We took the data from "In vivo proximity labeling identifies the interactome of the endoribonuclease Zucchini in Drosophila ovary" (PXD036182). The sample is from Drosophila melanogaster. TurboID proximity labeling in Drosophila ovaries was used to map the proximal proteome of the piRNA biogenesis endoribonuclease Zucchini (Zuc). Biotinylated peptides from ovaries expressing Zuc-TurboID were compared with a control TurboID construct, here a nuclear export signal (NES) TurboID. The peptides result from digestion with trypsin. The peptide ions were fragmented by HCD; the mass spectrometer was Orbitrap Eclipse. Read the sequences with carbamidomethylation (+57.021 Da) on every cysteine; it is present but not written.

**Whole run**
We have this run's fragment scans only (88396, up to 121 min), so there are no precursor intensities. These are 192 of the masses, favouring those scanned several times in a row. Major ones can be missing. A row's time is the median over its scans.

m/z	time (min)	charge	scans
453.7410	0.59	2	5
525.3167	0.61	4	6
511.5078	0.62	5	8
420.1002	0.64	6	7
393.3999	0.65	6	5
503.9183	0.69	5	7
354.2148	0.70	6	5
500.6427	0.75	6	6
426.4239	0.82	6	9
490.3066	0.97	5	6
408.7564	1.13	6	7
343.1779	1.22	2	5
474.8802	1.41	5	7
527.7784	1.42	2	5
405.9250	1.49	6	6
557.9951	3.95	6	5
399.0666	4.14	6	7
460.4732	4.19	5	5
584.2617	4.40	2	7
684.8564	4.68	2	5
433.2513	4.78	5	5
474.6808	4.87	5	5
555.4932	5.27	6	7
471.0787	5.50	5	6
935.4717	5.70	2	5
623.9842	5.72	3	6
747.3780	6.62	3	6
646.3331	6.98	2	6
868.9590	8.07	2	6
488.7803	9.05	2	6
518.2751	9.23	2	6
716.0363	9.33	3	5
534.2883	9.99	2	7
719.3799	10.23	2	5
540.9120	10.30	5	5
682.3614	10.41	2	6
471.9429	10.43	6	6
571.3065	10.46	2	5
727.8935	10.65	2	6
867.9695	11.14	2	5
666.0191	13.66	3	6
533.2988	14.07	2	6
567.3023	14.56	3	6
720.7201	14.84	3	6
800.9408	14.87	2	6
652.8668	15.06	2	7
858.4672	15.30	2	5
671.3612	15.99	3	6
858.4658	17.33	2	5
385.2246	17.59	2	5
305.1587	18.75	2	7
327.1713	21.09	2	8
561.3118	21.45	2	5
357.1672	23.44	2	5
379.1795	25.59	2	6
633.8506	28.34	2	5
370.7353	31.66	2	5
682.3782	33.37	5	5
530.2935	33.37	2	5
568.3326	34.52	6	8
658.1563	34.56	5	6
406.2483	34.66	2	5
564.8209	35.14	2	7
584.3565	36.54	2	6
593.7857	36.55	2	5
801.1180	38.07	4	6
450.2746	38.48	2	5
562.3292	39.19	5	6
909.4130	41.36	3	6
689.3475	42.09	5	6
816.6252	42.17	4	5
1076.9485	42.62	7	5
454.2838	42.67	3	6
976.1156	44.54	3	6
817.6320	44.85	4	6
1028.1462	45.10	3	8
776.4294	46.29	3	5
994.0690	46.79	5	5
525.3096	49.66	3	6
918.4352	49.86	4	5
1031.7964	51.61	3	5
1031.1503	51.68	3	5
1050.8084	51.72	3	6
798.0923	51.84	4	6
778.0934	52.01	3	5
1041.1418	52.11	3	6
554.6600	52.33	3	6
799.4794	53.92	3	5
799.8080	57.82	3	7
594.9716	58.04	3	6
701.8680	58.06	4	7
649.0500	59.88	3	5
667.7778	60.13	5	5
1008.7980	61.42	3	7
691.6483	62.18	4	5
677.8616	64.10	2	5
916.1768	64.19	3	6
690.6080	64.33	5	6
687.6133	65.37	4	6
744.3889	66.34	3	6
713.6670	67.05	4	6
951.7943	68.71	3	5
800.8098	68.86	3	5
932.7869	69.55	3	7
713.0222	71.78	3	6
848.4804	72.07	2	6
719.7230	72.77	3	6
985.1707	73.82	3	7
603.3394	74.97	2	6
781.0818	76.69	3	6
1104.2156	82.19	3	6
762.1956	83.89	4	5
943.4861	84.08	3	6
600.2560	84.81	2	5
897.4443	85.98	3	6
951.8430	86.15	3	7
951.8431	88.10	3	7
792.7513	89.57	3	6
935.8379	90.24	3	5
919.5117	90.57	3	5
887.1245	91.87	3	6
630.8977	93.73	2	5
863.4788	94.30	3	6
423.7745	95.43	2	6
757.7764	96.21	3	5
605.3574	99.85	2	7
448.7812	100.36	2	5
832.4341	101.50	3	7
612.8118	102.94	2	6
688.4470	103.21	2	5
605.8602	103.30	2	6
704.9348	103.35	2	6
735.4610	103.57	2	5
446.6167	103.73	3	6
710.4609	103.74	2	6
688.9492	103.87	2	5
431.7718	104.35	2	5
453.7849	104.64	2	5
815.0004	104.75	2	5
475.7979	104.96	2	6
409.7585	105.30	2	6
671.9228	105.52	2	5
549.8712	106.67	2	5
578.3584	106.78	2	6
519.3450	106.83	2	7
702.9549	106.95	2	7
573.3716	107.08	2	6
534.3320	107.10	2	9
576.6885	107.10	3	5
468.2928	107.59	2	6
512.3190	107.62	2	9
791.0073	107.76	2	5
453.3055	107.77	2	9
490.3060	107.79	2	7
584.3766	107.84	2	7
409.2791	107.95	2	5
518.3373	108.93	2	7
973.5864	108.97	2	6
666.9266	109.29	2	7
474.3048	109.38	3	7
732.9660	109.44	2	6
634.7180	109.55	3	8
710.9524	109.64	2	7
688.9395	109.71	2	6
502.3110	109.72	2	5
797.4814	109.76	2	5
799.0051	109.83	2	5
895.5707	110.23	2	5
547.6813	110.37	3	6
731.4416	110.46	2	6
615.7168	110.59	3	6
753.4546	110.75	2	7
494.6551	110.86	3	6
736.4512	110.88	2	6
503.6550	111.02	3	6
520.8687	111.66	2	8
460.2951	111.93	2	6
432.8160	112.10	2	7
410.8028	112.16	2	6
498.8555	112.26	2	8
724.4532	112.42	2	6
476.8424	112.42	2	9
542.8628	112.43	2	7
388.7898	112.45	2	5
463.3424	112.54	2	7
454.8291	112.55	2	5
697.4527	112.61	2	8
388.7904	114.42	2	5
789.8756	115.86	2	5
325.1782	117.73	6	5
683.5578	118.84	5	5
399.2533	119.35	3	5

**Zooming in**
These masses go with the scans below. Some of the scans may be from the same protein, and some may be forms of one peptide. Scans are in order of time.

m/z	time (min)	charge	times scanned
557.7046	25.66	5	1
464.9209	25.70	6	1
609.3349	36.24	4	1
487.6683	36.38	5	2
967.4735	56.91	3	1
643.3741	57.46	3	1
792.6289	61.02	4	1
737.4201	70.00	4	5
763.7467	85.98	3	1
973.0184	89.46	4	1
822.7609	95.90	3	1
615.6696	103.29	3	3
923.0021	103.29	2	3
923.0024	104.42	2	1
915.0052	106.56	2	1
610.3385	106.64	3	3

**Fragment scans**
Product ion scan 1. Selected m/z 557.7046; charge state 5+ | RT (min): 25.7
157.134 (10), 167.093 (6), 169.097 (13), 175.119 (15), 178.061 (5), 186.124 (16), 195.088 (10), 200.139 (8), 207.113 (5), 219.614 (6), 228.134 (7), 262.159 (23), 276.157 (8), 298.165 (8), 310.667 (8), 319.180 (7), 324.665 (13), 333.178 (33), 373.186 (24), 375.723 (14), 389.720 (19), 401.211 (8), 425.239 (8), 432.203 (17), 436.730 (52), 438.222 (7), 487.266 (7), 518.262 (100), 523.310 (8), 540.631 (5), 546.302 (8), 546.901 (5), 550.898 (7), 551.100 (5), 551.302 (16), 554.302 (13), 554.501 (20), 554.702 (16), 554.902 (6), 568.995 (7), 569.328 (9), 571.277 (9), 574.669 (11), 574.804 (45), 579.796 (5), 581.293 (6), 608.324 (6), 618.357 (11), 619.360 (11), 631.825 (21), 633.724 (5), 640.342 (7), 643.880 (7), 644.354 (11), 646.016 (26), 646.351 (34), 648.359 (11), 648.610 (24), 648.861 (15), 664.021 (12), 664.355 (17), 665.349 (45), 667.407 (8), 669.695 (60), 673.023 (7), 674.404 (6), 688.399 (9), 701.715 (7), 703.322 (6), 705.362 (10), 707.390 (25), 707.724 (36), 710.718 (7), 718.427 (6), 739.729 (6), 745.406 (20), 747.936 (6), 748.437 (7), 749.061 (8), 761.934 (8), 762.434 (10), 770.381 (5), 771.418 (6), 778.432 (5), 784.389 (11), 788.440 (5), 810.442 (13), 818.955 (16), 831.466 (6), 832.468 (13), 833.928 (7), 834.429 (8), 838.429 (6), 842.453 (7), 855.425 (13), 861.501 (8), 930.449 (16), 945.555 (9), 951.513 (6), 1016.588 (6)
Peptide call: GHRSLNLALRKEFNLYANVRPCR, 99%
Source protein: Probable isocitrate dehydrogenase [NAD] subunit alpha, mitochondrial (Idh3a, Q9VWH4)
Interpreted peaks:
| m/z | ion |
|---|---|
| 518.26 | y8(2+) |
| 669.70 | y16(3+) |
| 436.73 | y7(2+) |
| 574.80 | y9(2+) |
| 665.35 | b6 |
| 707.72 | y17(3+) M+1 |
| 646.35 | y15(3+) M+1 |
| 333.18 | b6(2+) |
| 646.02 | y15(3+) |
| 707.39 | y17(3+) |
| 631.83 | y10(2+) |
| 745.41 | y18(3+) |
| 554.50 | prec-17(5+) M+1 |
| 389.72 | b7(2+) |
| 432.20 | y3 |
| 551.30 | b5 |
| 818.96 | b14(2+) |
| 554.70 | prec-17(5+) M+2 |
| 175.12 | y1 |
| 324.67 | b6-17(2+) |
| 554.30 | prec-17(5+) |
| 855.43 | y7-17 |
| 810.44 | b14-17(2+) |
| 784.39 | y6-17 |
| 705.36 | y11(2+) |
| 195.09 | b2 |
| 762.43 | b13(2+) M+1 |
| 688.40 | b12(2+) |
| 571.28 | y4-17 |
| 546.30 | b14(3+) |
| 200.14 | int LN-28 |
| 761.93 | b13(2+) |
| 401.21 | y6(2+) |
| 425.24 | b8(2+) |
| 523.31 | a5 |
| 834.43 | y13(2+) M+1 |
| 276.16 | b5(2+) |
| 438.22 | b4 |
| 228.13 | int LN |
| 833.93 | y13(2+) |
| 554.90 | prec-17(5+) M+3 |
| 167.09 | a2 |
| 831.47 | b8-18 |
| 219.61 | b4(2+) |
| 608.32 | y14(3+) |
| 778.43 | b7 |

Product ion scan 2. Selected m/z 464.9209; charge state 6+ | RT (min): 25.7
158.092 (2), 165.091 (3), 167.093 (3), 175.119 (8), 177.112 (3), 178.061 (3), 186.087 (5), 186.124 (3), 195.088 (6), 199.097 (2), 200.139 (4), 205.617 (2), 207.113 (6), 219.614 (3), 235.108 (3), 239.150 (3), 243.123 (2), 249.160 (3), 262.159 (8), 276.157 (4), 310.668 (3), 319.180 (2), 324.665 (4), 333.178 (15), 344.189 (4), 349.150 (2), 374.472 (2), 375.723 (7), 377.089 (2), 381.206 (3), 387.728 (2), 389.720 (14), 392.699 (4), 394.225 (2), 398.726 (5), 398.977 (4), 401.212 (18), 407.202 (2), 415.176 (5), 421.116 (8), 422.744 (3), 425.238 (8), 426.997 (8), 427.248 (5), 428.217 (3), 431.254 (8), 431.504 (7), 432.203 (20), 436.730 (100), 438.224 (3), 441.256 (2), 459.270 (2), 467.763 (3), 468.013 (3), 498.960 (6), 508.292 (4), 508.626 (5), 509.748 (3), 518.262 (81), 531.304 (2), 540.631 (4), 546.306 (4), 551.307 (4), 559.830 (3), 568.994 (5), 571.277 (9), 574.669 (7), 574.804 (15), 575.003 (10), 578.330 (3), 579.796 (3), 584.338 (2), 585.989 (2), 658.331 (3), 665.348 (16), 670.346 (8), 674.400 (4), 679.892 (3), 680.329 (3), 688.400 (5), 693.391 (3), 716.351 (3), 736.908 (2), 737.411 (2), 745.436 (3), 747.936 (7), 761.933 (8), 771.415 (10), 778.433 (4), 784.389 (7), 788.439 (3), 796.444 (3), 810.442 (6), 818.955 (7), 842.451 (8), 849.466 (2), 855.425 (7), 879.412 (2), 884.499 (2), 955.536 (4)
Same neutral mass as scan 1, at another charge and at about the same time. The peaks in common include scan 1's b14(2+), b14(3+), y1, y3, y6(2+), y7(2+), y8(2+) and y9(2+).
Peptide call: GHRSLNLALRKEFNLYANVRPCR, 99%
Source protein: Probable isocitrate dehydrogenase [NAD] subunit alpha, mitochondrial (Idh3a, Q9VWH4)
Interpreted peaks:
| m/z | ion |
|---|---|
| 436.73 | y7(2+) |
| 518.26 | y8(2+) |
| 432.20 | y3 |
| 401.21 | y6(2+) |
| 665.35 | b6 |
| 333.18 | b6(2+) |
| 574.80 | y9(2+) |
| 389.72 | b7(2+) |
| 571.28 | y4-17 |
| 670.35 | y5-17 |
| 425.24 | b8(2+) |
| 761.93 | b13(2+) |
| 175.12 | y1 |
| 818.96 | b14(2+) |
| 855.43 | y7-17 |
| 784.39 | y6-17 |
| 810.44 | b14-17(2+) |
| 195.09 | b2 |
| 207.11 | int YA-28 |
| 688.40 | b12(2+) |
| 186.09 | int AN |
| 508.63 | b13(3+) M+1 |
| 415.18 | y3-17 |
| 778.43 | b7 |
| 276.16 | b5(2+) |
| 508.29 | b13(3+) |
| 551.31 | b5 |
| 324.67 | b6-17(2+) |
| 392.70 | y6-17(2+) |
| 546.31 | b14(3+) |
| 344.19 | y5(2+) |
| 428.22 | y7-17(2+) |
| 438.22 | b4 |
| 167.09 | a2 |
| 235.11 | int YA |
| 559.83 | b10(2+) |
| 509.75 | y8-17(2+) |
| 679.89 | b12-17(2+) |
| 381.21 | b7-17(2+) |
| 219.61 | b4(2+) |
| 441.26 | int ANVR |
| 849.47 | b8 |
| 349.15 | int YAN |
| 459.27 | b12(3+) |
| 158.09 | y1-17 |

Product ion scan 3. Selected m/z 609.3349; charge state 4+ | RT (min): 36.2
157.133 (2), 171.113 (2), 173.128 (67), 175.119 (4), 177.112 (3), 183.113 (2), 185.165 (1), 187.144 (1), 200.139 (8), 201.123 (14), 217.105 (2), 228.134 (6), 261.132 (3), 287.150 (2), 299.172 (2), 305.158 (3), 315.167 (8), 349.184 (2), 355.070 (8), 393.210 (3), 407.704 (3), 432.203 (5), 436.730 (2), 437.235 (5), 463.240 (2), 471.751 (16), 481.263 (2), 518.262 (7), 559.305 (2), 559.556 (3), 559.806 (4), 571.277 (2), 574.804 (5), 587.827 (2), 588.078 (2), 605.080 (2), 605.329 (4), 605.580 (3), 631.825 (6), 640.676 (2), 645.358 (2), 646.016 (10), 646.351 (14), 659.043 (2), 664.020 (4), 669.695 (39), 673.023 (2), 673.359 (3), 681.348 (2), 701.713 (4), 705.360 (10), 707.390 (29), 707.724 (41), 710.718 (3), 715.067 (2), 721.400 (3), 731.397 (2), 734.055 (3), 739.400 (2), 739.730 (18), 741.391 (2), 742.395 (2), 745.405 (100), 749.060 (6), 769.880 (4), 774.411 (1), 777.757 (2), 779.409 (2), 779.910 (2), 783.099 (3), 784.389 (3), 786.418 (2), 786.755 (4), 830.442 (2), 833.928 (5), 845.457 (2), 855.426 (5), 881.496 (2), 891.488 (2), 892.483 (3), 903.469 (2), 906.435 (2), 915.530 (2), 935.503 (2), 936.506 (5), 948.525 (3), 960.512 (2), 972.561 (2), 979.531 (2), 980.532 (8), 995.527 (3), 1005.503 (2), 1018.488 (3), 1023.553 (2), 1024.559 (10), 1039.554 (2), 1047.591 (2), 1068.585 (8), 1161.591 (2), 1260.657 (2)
Against scan 2, this peptide measures about 350.17 Da lighter. Shared peaks include that scan's y1, y3, y7(2+), y8(2+) and y9(2+).
Peptide call: SLNLALRKEFNLYANVRPCR, 99%
Source protein: Probable isocitrate dehydrogenase [NAD] subunit alpha, mitochondrial (Idh3a, Q9VWH4)
Interpreted peaks:
| m/z | ion |
|---|---|
| 745.41 | y18(3+) |
| 173.13 | a2 |
| 707.72 | y17(3+) M+1 |
| 669.70 | y16(3+) |
| 707.39 | y17(3+) |
| 646.35 | y15(3+) M+1 |
| 201.12 | b2 |
| 705.36 | y11(2+) |
| 646.02 | y15(3+) |
| 200.14 | int LN-28 |
| 315.17 | b3 |
| 518.26 | y8(2+) |
| 631.83 | y10(2+) |
| 228.13 | int LN |
| 833.93 | y13(2+) |
| 855.43 | y7-17 |
| 574.80 | y9(2+) |
| 432.20 | y3 |
| 769.88 | y12(2+) |
| 605.33 | prec-17(4+) M+1 |
| 175.12 | y1 |
| 559.81 | y18(4+) M+2 |
| 1018.49 | y8-17 |
| 783.10 | y19(3+) |
| 559.56 | y18(4+) M+1 |
| 784.39 | y6-17 |
| 605.58 | prec-17(4+) M+2 |
| 995.53 | y16-17(2+) |
| 559.31 | y18(4+) |
| 436.73 | y7(2+) |
| 605.08 | prec-17(4+) |
| 571.28 | y4-17 |
| 183.11 | b2-18 |
| 299.17 | int NLA |
| 903.47 | y14-17(2+) |

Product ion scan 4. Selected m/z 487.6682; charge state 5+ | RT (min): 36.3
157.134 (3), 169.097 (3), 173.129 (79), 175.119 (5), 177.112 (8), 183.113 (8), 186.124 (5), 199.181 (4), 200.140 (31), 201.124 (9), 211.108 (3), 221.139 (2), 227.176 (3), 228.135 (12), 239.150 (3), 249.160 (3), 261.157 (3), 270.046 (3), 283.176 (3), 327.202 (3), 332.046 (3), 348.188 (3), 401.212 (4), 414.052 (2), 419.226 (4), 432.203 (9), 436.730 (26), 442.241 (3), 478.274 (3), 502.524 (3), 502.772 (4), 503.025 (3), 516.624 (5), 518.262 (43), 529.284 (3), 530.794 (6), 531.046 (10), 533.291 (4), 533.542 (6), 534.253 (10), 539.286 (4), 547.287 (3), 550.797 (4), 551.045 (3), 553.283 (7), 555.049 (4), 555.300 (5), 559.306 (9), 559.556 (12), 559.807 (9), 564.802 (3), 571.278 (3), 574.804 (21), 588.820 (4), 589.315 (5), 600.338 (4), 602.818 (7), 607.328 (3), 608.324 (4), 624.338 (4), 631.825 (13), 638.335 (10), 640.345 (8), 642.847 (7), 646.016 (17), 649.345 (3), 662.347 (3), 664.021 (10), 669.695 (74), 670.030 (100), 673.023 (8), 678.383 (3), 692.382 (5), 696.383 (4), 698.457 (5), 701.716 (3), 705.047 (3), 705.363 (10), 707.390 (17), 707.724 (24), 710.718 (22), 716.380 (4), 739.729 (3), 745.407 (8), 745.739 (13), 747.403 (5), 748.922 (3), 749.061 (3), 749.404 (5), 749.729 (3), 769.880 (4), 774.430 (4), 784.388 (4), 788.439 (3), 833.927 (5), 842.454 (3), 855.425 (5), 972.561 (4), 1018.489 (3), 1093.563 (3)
Same neutral mass as scan 3, in a different charge state and at about the same time. The peaks in common include scan 3's y10(2+), y11(2+), y12(2+), y13(2+), y15(3+), y16(3+), y17(3+) and y18(3+).
Peptide call: SLNLALRKEFNLYANVRPCR, 99%
Source protein: Probable isocitrate dehydrogenase [NAD] subunit alpha, mitochondrial (Idh3a, Q9VWH4)
Interpreted peaks:
| m/z | ion |
|---|---|
| 670.03 | y16(3+) M+1 |
| 173.13 | a2 |
| 669.70 | y16(3+) |
| 518.26 | y8(2+) |
| 200.14 | int LN-28 |
| 436.73 | y7(2+) |
| 707.72 | y17(3+) M+1 |
| 574.80 | y9(2+) |
| 646.02 | y15(3+) |
| 707.39 | y17(3+) |
| 745.74 | y18(3+) M+1 |
| 631.83 | y10(2+) |
| 228.14 | int LN |
| 705.36 | y11(2+) |
| 201.12 | b2 |
| 432.20 | y3 |
| 183.11 | b2-18 |
| 745.41 | y18(3+) |
| 855.43 | y7-17 |
| 175.12 | y1 |
| 833.93 | y13(2+) |
| 401.21 | y6(2+) |
| 608.32 | y14(3+) |
| 784.39 | y6-17 |
| 769.88 | y12(2+) |
| 571.28 | y4-17 |
| 1018.49 | y8-17 |

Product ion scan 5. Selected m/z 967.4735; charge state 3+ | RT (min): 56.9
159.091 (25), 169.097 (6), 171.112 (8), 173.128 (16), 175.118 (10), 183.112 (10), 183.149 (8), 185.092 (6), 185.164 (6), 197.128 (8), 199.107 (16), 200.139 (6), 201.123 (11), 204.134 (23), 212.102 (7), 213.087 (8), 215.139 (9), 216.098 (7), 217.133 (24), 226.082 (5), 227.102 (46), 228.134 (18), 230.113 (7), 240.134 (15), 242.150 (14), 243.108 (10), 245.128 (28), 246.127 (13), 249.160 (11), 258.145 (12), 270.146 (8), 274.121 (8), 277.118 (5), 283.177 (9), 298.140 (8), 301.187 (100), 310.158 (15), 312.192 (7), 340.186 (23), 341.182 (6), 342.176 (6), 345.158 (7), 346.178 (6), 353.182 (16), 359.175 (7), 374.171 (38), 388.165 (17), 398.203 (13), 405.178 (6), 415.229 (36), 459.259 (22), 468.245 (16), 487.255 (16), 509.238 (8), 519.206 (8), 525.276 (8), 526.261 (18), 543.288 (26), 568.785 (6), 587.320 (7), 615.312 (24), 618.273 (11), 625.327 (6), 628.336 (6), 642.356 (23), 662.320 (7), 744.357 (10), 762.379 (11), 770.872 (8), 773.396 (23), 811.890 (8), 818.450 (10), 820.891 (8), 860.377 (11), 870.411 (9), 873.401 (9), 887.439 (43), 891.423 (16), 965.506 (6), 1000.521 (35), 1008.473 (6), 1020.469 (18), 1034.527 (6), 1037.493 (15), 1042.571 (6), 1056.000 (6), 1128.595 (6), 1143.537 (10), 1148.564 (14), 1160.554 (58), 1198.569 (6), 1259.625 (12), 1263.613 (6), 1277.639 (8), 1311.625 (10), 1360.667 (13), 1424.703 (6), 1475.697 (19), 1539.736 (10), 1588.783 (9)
Peptide call: FPEIQFEEKYLDTVCLNMVQNPGK with an M+1 precursor, 98%
Source protein: Probable isocitrate dehydrogenase [NAD] subunit alpha, mitochondrial (Idh3a, Q9VWH4)
Interpreted peaks:
| m/z | ion |
|---|---|
| 301.19 | y3 |
| 1160.55 | y10 |
| 227.10 | int PE |
| 887.44 | y8 |
| 374.17 | b3 |
| 415.23 | y4 |
| 1000.52 | y9 |
| 245.13 | b2 |
| 543.29 | y5 |
| 615.31 | b5 |
| 217.13 | a2 |
| 642.36 | y6 |
| 340.19 | int PEI |
| 773.40 | y7 |
| 204.13 | y2 |
| 459.26 | a4 |
| 1475.70 | y13 |
| 228.13 | int LN |
| 526.26 | y5-17 |
| 1020.47 | b8 |
| 388.17 | int CLN |
| 487.26 | b4 |
| 199.11 | int PE-28 |
| 468.25 | int PEIQ |
| 173.13 | int TV-28 |
| 891.42 | b7 |
| 240.13 | int EK-18 |
| 1148.56 | b9 |
| 242.15 | int IQ |
| 1360.67 | y12 |
| 398.20 | y4-17 |
| 246.13 | int CL-28 |
| 1259.63 | y11 |
| 258.15 | int EK |
| 762.38 | b6 |
| 201.12 | int TV |
| 1311.63 | b10 |
| 1539.74 | b12 |
| 183.11 | int TV-18 |
| 243.11 | int QN |
| 744.36 | int PEIQFE |
| 1588.78 | y14 |
| 283.18 | y3-18 |
| 870.41 | y8-17 |
| 274.12 | int CL |
| 820.89 | b13(2+) |
| 519.21 | int CLNM |
| 811.89 | b13-18(2+) |
| 359.18 | int LNM |
| 345.16 | int NMV |
| 587.32 | a5 |
| 212.10 | int NP |
| 200.14 | int LN-28 |
| 405.18 | int QFE |
| 1263.61 | y21(2+) |
| 1424.70 | b11 |
| 1198.57 | y20-17(2+) |
| 625.33 | y6-17 |
| 342.18 | int VQN |
| 346.18 | a3 |
| 277.12 | int FE |

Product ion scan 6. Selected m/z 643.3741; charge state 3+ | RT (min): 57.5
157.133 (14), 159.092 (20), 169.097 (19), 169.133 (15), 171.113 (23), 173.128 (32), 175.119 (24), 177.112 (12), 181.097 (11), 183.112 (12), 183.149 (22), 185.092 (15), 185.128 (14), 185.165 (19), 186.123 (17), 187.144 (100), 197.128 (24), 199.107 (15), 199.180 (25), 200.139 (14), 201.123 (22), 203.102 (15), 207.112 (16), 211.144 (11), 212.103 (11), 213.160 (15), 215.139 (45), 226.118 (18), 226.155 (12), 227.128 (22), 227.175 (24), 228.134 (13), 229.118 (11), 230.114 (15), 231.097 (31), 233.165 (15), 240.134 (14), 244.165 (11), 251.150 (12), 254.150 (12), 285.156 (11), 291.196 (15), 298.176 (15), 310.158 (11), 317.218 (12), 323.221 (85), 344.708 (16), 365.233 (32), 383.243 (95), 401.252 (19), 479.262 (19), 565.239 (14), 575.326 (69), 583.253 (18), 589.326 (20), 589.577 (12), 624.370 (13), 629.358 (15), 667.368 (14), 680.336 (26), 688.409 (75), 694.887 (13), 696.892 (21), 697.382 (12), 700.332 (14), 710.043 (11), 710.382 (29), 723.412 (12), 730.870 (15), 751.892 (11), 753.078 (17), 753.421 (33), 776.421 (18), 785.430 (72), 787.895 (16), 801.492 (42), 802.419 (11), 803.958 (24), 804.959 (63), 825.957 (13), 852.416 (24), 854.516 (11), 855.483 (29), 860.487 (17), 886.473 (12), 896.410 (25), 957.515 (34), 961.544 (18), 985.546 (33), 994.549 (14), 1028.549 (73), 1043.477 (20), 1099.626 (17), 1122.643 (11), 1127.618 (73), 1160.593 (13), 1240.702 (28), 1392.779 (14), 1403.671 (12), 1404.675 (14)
Peptide call: [-17.0265]-QTGLARLYAAVIISQGRK, 90%
Source protein: mRNA export factor Gle1 (Gle1, Q9V4W1)
Interpreted peaks:
| m/z | ion |
|---|---|
| 688.41 | y6 |
| 1028.55 | b10 |
| 1127.62 | b11 |
| 575.33 | y5 |
| 801.49 | y7 |
| 957.52 | b9 |
| 1240.70 | b12 |
| 479.26 | b9(2+) |
| 401.25 | y7(2+) |
| 776.42 | b15-17(2+) |
| 1099.63 | a11 |
| 344.71 | y6(2+) |
| 185.09 | a2 |
| 723.41 | b7 |
| 886.47 | b8 |

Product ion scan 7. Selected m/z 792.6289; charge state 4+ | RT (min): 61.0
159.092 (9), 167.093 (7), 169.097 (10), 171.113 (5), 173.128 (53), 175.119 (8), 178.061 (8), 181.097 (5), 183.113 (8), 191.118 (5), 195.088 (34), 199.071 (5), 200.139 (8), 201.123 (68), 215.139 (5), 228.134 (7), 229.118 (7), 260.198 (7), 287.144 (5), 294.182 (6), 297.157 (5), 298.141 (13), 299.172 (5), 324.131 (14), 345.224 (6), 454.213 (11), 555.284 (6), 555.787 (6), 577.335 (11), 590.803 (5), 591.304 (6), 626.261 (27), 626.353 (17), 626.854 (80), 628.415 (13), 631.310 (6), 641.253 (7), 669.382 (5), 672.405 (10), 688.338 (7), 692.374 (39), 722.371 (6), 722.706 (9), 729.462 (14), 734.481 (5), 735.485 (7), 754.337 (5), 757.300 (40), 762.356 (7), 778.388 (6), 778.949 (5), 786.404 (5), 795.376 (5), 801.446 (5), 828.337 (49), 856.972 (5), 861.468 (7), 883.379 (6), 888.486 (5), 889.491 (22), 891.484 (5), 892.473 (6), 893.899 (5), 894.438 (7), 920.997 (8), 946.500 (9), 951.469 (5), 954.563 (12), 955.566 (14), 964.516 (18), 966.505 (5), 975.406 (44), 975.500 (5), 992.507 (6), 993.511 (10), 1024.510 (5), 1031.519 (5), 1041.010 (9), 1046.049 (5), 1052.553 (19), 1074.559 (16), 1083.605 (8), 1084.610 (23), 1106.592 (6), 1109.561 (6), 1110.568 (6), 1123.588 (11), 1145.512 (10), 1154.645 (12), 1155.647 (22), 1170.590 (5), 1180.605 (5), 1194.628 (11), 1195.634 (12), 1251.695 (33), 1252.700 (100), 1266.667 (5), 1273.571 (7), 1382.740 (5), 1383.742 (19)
Peptide call: GHETSELEAATHLFKGSVGAGLFAMGDCFK, 90%
Source protein: Uncharacterized protein, isoform D (CT15971, M9PHT8)
Interpreted peaks:
| m/z | ion |
|---|---|
| 828.34 | y7 |
| 975.41 | y8 |
| 757.30 | y6 |
| 195.09 | b2 |
| 626.26 | y5 |
| 324.13 | b3 |
| 454.21 | y3 |
| 1145.51 | y10 |
| 228.13 | int VGA |
| 1273.57 | y12 |
| 641.25 | b6 |
| 167.09 | a2 |
| 762.36 | b14(2+) |
| 294.18 | y2 |
| 883.38 | b8 |
| 754.34 | b7 |
| 299.17 | int GAGL |
| 1170.59 | b23(2+) |
Probably co-isolated: YGIQVGLTNYAAAYCTGLLVAR [z=3] - y1 175.12, y3 345.22, y6 628.42, y7 729.46, y8 889.49, b9 946.50, y9 1052.55, b10 1109.56, y10 1123.59, b11 1180.61, y11 1194.63

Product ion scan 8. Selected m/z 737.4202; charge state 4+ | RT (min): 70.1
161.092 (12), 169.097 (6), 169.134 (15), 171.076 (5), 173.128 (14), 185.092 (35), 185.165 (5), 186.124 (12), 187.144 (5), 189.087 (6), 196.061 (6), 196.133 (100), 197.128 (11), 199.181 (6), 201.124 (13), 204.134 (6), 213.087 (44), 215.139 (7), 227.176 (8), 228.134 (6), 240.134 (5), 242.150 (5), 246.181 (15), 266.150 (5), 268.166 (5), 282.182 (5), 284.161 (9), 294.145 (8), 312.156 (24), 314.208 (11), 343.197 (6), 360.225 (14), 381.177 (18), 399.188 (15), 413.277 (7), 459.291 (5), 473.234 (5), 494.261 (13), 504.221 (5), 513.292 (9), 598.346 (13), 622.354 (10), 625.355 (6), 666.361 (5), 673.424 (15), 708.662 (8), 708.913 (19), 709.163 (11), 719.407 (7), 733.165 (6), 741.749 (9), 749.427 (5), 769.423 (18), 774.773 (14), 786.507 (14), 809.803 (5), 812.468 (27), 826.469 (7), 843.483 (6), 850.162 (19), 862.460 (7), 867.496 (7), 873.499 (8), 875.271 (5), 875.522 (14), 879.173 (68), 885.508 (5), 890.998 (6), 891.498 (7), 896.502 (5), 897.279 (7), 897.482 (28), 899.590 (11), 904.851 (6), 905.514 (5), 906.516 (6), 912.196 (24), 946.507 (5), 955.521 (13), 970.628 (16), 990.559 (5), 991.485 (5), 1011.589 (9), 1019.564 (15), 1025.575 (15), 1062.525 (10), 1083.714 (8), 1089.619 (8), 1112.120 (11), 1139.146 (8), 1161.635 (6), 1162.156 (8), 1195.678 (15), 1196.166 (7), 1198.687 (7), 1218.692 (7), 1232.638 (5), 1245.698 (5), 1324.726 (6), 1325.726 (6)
Peptide call: none found

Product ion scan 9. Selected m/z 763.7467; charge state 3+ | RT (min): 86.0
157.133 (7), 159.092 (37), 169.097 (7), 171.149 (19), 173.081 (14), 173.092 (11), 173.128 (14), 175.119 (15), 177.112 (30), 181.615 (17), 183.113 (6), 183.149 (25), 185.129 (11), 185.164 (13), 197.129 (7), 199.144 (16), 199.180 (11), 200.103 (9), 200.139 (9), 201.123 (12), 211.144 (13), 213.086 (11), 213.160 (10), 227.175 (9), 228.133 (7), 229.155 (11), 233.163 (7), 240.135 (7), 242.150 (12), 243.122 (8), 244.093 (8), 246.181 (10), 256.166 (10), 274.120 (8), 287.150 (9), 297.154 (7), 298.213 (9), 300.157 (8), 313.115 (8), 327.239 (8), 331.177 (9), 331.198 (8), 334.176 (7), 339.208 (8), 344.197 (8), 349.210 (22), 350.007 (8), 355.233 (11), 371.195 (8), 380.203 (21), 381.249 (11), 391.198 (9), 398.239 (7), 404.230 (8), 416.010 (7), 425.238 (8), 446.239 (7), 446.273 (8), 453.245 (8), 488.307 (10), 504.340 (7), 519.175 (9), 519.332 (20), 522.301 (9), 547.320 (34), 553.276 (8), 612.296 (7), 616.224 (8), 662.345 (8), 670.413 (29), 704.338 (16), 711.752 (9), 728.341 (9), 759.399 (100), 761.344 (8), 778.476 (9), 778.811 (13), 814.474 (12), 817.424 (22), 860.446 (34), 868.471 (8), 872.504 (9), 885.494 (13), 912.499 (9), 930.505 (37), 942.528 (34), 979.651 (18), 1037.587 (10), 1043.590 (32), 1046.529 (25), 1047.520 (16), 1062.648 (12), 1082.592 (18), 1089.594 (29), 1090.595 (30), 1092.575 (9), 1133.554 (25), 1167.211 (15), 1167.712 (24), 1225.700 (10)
Peptide call: IPLGYSWLLISWTPDTASIR, 99%
Source protein: Twinfilin (twf, Q9VFM9)
Interpreted peaks:
| m/z | ion |
|---|---|
| 759.40 | y7 |
| 930.51 | b8 |
| 159.09 | imm W |
| 547.32 | y5 |
| 860.45 | y8 |
| 1043.59 | b9 |
| 1133.55 | y10 |
| 183.15 | a2 |
| 1046.53 | y9 |
| 817.42 | b7 |
| 380.20 | y7(2+) |
| 704.34 | int PLGYSW |
| 175.12 | y1 |
| 211.14 | b2 |
| 381.25 | b4 |
| 1225.70 | b11-18 |
| 912.50 | b8-18 |
| 662.35 | y6 |
| 371.20 | y7-18(2+) |
| 446.27 | y4 |
| 334.18 | int LGY |

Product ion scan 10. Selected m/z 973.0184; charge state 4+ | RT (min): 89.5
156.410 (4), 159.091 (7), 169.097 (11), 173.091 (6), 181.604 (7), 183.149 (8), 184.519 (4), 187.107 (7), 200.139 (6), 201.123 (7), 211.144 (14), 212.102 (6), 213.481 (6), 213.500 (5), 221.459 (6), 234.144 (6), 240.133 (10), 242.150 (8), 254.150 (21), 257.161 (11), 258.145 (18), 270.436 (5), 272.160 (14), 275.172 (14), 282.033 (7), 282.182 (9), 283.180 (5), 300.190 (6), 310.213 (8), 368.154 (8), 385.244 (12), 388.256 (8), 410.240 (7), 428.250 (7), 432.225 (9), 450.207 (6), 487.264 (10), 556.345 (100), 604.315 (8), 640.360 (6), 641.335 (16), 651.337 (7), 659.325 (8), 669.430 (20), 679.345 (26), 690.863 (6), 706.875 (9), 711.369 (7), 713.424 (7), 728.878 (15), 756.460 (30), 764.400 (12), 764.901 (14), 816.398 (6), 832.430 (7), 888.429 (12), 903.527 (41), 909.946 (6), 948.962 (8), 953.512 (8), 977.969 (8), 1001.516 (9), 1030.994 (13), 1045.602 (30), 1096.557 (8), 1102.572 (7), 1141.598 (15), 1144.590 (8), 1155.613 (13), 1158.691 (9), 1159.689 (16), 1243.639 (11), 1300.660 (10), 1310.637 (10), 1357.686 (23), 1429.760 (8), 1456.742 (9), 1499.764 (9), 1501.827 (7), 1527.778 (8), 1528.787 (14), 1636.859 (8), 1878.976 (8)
Peptide call: VEQQRPTLSGFGGVASEGCVLLTSSGLLAAFSLPAIQK, 90%
Source protein: Mediator of RNA polymerase II transcription subunit 16 (MED16, Q9W278)
Interpreted peaks:
| m/z | ion |
|---|---|
| 556.35 | y5 |
| 903.53 | y8 |
| 1045.60 | y10 |
| 756.46 | y7 |
| 679.35 | b13(2+) |
| 1357.69 | b13 |
| 669.43 | y6 |
| 258.15 | y2-17 |
| 641.34 | b5 |
| 728.88 | b14(2+) |
| 764.90 | b15(2+) M+1 |
| 211.14 | int LP |
| 275.17 | y2 |
| 1528.79 | b15 M+1 |
| 764.40 | b15(2+) |
| 169.10 | int PA |
| 257.16 | y2-18 |
| 1243.64 | b11 |
| 1300.66 | b12 |
| 1456.74 | b14 |
| 282.18 | int LPA |
| 1158.69 | y11 |
| 183.15 | int LP-28 |
| 1527.78 | b15 |
| 242.15 | int IQ |
| 388.26 | y3 |
| 1096.56 | b10 |
| 410.24 | int PAIQ |
| 201.12 | a2 |

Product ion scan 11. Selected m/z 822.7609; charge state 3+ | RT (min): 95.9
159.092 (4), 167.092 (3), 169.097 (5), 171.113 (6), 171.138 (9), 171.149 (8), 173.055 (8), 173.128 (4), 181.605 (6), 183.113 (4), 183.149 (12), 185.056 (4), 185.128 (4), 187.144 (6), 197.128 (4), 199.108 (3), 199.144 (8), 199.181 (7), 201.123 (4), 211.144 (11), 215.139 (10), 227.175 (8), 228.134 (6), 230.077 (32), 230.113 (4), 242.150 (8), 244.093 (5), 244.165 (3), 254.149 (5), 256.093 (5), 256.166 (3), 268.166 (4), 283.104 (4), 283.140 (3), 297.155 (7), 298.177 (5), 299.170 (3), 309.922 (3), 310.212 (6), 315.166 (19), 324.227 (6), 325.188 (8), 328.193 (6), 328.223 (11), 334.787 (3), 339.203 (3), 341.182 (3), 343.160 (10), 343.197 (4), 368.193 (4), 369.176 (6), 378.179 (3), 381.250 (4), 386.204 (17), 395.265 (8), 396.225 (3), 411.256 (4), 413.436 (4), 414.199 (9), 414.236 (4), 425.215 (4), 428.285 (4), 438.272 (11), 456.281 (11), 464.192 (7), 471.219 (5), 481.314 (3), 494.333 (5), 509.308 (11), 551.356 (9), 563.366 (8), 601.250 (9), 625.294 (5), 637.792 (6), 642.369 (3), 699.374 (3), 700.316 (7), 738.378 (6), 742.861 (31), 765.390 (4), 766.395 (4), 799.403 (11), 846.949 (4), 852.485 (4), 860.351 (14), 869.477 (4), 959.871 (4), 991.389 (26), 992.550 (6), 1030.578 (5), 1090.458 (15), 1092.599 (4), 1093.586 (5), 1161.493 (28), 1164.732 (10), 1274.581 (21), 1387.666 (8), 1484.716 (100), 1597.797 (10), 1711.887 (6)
Peptide call: N[+0.9840]GGLAGATILLPIIAVMCVHCER, 98%
Source protein: Uncharacterized protein, isoform D (CT15971, M9PHT8)
Interpreted peaks:
| m/z | ion |
|---|---|
| 1484.72 | y12 |
| 230.08 | b3 |
| 742.86 | y12(2+) |
| 1161.49 | y9 |
| 991.39 | y7 |
| 1274.58 | y10 |
| 315.17 | a4 |
| 386.20 | a5 |
| 1090.46 | y8 |
| 860.35 | y6 |
| 183.15 | int LP-28 |
| 799.40 | y13(2+) |
| 328.22 | int TIL |
| 211.14 | int LP |
| 343.16 | b4 |
| 215.14 | int TI |
| 1597.80 | y13 |
| 601.25 | y4 |
| 414.20 | b5 |
| 1387.67 | y11 |
| 173.06 | b2 |
| 395.27 | int PIIA |
| 242.15 | int GLA |
| 227.18 | int IL |
| 464.19 | y3 |
| 199.18 | int IL-28 |
| 700.32 | y5 |
| 228.13 | int GGL |
| 324.23 | int LLP |
| 738.38 | b9-18 |
| 171.11 | int GL |
| 637.79 | y10(2+) |
| 310.21 | int TIL-18 |
| 187.14 | int TI-28 |
| 471.22 | b6 |
| 625.29 | b8-18 |
| 494.33 | int PIIAV |
| 197.13 | int TI-18 |
| 185.13 | int LA |
| 230.11 | int GAT |
| 869.48 | b10 |
| 343.20 | int GATI |
| 299.17 | int GGLA |

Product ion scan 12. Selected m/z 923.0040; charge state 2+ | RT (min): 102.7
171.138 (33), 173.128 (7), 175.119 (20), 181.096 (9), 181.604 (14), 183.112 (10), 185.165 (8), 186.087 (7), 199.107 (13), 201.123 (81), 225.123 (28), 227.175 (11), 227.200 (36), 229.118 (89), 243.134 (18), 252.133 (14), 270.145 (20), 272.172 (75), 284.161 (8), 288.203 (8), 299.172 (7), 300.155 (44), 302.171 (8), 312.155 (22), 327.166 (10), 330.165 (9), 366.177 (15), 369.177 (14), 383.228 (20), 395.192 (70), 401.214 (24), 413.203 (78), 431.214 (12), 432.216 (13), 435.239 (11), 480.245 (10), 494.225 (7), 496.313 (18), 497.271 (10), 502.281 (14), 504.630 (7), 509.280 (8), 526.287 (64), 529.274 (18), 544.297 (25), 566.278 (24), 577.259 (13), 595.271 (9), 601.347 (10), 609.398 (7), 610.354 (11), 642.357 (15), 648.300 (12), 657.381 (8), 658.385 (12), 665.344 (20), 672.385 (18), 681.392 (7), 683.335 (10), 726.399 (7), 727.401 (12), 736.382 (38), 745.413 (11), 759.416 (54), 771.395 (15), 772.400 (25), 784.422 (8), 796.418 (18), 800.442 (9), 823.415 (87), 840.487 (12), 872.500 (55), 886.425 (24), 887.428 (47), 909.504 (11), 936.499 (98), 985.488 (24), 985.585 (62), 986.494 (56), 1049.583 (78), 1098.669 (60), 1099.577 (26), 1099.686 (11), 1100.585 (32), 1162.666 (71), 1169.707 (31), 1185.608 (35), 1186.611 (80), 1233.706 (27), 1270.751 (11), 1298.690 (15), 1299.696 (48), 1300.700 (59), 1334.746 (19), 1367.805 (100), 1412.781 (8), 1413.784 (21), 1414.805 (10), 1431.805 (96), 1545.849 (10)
Peptide call: DLANPTALLLSAVMM[+15.9949]LR, 90%; else DLANPTALLLSAVM[+15.9949]MLR, 10%
Source protein: Probable isocitrate dehydrogenase [NAD] subunit alpha, mitochondrial (Idh3a, Q9VWH4)
Interpreted peaks, assuming the first:
| m/z | ion |
|---|---|
| 1367.81 | y13-64 |
| 936.50 | y8 |
| 1431.81 | y13 |
| 229.12 | b2 |
| 823.42 | y7 |
| 201.12 | a2 |
| 1049.58 | y9 |
| 1162.67 | y10 |
| 985.59 | y9-64 |
| 1098.67 | y10-64 |
| 872.50 | y8-64 |
| 759.42 | y7-64 |
| 300.16 | b3 |
| 736.38 | y6 |
| 1169.71 | y11-64 |
| 1233.71 | y11 |
| 566.28 | y4 |
| 1413.78 | y13-18 |
| 270.15 | int PTA |
| 665.34 | y5 |
| 383.23 | int PTAL |
| 175.12 | y1 |
| 1334.75 | y12 |
| 796.42 | b8 |
| 672.39 | y6-64 |
| 496.31 | int PTALL |
| 502.28 | y4-64 |
| 252.13 | int PTA-18 |
| 909.50 | b9 |
| 1270.75 | y12-64 |
| 435.24 | y3 |
| 683.34 | b7 |
| 601.35 | y5-64 |
| 1545.85 | y14 |
| 595.27 | b6-17 |
| 288.20 | y2 |
| 299.17 | int LAN |
| 494.23 | b5-17 |
| 609.40 | int PTALLL |

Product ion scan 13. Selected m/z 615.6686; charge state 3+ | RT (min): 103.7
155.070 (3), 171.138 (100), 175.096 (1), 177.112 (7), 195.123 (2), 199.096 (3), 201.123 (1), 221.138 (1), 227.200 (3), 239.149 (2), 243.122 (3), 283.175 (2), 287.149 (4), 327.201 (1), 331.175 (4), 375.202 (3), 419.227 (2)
Peptide call: DLANPTALLLSAVM[+15.9949]MLR, 30%; else DLANPTALLLSAVMM[+15.9949]LR, 30%; else other, 40%
Source protein: Probable isocitrate dehydrogenase [NAD] subunit alpha, mitochondrial (Idh3a, Q9VWH4), if the peptide is right
Interpreted peaks, assuming the first:
| m/z | ion |
|---|---|
| 201.12 | a2 |

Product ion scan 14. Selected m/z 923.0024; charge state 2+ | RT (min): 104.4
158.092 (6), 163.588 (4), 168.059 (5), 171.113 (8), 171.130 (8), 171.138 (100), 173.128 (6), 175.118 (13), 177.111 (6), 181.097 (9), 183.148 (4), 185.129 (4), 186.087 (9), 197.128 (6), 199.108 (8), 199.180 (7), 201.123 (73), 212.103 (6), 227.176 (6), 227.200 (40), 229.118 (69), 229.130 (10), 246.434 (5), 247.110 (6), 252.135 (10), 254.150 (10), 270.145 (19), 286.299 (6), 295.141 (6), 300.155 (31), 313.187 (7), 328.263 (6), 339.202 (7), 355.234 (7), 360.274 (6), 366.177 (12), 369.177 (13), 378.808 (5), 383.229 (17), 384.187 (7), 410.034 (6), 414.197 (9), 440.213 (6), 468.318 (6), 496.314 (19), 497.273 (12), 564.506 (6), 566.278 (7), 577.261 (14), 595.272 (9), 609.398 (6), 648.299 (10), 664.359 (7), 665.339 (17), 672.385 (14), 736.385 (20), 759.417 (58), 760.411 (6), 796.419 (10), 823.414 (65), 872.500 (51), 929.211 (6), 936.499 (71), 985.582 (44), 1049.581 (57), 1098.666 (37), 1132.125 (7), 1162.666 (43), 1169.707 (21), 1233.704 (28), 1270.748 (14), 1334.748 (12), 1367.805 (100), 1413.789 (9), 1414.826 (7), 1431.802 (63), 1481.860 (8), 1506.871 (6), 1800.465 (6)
The same precursor as scan 12, but 2 min later. A modification may sit on another residue here, which would move the fragments between the two sites. The peaks in common include scan 12's y6, y7, y8, y9, y10, y11, y12 and y13.
Peptide call: DLANPTALLLSAVM[+15.9949]MLR, 55%; else DLANPTALLLSAVMM[+15.9949]LR, 40%
Source protein: Probable isocitrate dehydrogenase [NAD] subunit alpha, mitochondrial (Idh3a, Q9VWH4)
Interpreted peaks, assuming the first:
| m/z | ion |
|---|---|
| 1367.81 | y13-64 |
| 201.12 | a2 |
| 936.50 | y8 |
| 229.12 | b2 |
| 823.41 | y7 |
| 1431.80 | y13 |
| 759.42 | y7-64 |
| 1049.58 | y9 |
| 872.50 | y8-64 |
| 985.58 | y9-64 |
| 1162.67 | y10 |
| 1098.67 | y10-64 |
| 300.16 | b3 |
| 1233.70 | y11 |
| 1169.71 | y11-64 |
| 736.39 | y6 |
| 496.31 | int PTALL |
| 270.15 | int PTA |
| 383.23 | int PTAL |
| 665.34 | y5 |
| 672.39 | y6-64 |
| 1270.75 | y12-64 |
| 175.12 | y1 |
| 1334.75 | y12 |
| 796.42 | b8 |
| 252.14 | int PTA-18 |
| 181.10 | int PT-18 |
| 186.09 | int AN |
| 595.27 | b6-17 |
| 414.20 | b4 |
| 1413.79 | y13-18 |
| 171.11 | int AV |
| 199.11 | int PT |
| 384.19 | int ANPT |
| 199.18 | int LL-28 |
| 566.28 | y4 |
| 609.40 | int PTALLL |
| 158.09 | y1-17 |
| 227.18 | int LL |
| 212.10 | int NP |
| 247.11 | int VM[+15.9949] |
| 185.13 | int LA |

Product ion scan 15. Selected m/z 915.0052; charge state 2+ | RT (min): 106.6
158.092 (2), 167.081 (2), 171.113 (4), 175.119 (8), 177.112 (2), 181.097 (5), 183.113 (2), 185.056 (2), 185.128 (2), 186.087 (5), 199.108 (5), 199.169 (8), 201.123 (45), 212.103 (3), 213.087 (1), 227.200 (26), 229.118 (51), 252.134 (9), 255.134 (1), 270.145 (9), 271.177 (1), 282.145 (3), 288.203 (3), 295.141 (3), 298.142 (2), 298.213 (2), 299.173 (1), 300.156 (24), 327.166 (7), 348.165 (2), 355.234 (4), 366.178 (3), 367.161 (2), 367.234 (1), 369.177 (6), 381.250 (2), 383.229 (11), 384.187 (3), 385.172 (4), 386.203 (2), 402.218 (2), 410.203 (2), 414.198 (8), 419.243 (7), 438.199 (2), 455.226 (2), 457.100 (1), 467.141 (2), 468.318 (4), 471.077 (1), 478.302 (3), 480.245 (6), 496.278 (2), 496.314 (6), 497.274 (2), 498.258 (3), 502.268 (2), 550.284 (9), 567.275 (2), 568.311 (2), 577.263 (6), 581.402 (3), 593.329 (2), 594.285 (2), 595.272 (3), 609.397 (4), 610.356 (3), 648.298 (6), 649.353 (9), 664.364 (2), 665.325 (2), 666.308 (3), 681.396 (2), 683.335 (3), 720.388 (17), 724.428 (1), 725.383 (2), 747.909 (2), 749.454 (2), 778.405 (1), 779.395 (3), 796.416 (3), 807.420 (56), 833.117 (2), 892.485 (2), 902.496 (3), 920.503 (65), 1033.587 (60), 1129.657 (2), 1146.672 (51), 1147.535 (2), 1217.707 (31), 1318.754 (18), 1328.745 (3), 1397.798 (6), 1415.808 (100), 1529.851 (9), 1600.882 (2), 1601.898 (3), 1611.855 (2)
Against scan 12, the neutral mass is about 16.00 Da lighter. Shared peaks include scan 12's b2, b3, b7, b8, y1 and y2. Shifted by that mass: that scan's y3 to 419.24, y4 to 550.28, y5 to 649.35, y6 to 720.39, y7 to 807.42.
Peptide call: DLANPTALLLSAVMMLR, 99%
Source protein: Probable isocitrate dehydrogenase [NAD] subunit alpha, mitochondrial (Idh3a, Q9VWH4)
Interpreted peaks:
| m/z | ion |
|---|---|
| 1415.81 | y13 |
| 920.50 | y8 |
| 1033.59 | y9 |
| 807.42 | y7 |
| 229.12 | b2 |
| 1146.67 | y10 |
| 201.12 | a2 |
| 1217.71 | y11 |
| 300.16 | b3 |
| 1318.75 | y12 |
| 720.39 | y6 |
| 383.23 | int PTAL |
| 550.28 | y4 |
| 252.13 | int PTA-18 |
| 649.35 | y5 |
| 270.15 | int PTA |
| 1529.85 | y14 |
| 414.20 | b4 |
| 175.12 | y1 |
| 419.24 | y3 |
| 1397.80 | y13-18 |
| 496.31 | int PTALL |
| 181.10 | int PT-18 |
| 199.11 | int PT |
| 186.09 | int AN |
| 609.40 | int PTALLL |
| 171.11 | int AV |
| 796.42 | b8 |
| 666.31 | b7-17 |
| 384.19 | int ANPT |
| 595.27 | b6-17 |
| 683.34 | b7 |
| 282.15 | b3-18 |
| 288.20 | y2 |
| 902.50 | y8-18 |
| 779.40 | b8-17 |
| 212.10 | int NP |
| 1601.90 | y15 M+1 |
| 1600.88 | y15 |
| 158.09 | y1-17 |
| 185.13 | int LA |
| 386.20 | a4 |
| 402.22 | y3-17 |
| 665.33 | b7-18 |
| 298.21 | int ALL |
| 594.29 | b6-18 |
| 778.41 | b8-18 |
| 271.18 | y2-17 |
| 299.17 | int LAN |

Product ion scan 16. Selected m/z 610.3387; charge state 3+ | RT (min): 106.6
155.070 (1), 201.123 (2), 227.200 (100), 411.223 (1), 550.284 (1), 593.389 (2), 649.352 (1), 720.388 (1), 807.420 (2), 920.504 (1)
The same neutral mass as scan 15, at another charge and at about the same time. The peaks in common include scan 15's y4, y5, y6, y7 and y8.
Peptide call: DLANPTALLLSAVMMLR, 90%
Source protein: Probable isocitrate dehydrogenase [NAD] subunit alpha, mitochondrial (Idh3a, Q9VWH4)
Interpreted peaks:
| m/z | ion |
|---|---|
| 807.42 | y7 |
| 201.12 | a2 |
| 550.28 | y4 |
| 649.35 | y5 |
| 920.50 | y8 |
| 720.39 | y6 |

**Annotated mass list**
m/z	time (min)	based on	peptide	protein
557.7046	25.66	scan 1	GHRSLNLALRKEFNLYANVRPCR	Idh3a
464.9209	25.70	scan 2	GHRSLNLALRKEFNLYANVRPCR	Idh3a
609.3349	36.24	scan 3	SLNLALRKEFNLYANVRPCR	Idh3a
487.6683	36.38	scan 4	SLNLALRKEFNLYANVRPCR	Idh3a
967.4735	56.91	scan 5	FPEIQFEEKYLDTVCLNMVQNPGK with an M+1 precursor	Idh3a
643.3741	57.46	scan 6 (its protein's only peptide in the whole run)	[-17.0265]-QTGLARLYAAVIISQGRK	Gle1 (rests on one peptide)
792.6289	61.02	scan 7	GHETSELEAATHLFKGSVGAGLFAMGDCFK	Uncharacterized protein, isoform D (M9PHT8)
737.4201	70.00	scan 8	unknown	-
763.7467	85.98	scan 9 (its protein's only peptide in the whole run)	IPLGYSWLLISWTPDTASIR	twf (rests on one peptide)
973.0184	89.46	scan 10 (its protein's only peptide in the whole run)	VEQQRPTLSGFGGVASEGCVLLTSSGLLAAFSLPAIQK	MED16 (rests on one peptide)
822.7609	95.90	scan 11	N[+0.9840]GGLAGATILLPIIAVMCVHCER	Uncharacterized protein, isoform D (M9PHT8)
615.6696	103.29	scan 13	DLANPTALLLSAVM[+15.9949]MLR (only a guess)	Idh3a, if the peptide is right
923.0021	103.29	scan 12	DLANPTALLLSAVMM[+15.9949]LR (site uncertain)	Idh3a
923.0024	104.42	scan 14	DLANPTALLLSAVM[+15.9949]MLR (site uncertain)	Idh3a
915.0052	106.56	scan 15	DLANPTALLLSAVMMLR	Idh3a
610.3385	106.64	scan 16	DLANPTALLLSAVMMLR	Idh3a

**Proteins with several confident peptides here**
- Scans 1, 2, 3, 4, 5, 12, 14, 15 and 16: 4 peptides of Probable isocitrate dehydrogenase [NAD] subunit alpha, mitochondrial (Idh3a, Q9VWH4). These scans cover residues 122-144, 238-261 and 315-331 of its 377 residues. Scan 13 may belong here too.
- Scans 7 and 11: 2 peptides of Uncharacterized protein, isoform D (CT15971, M9PHT8). These scans cover residues 81-133 of its 496 residues.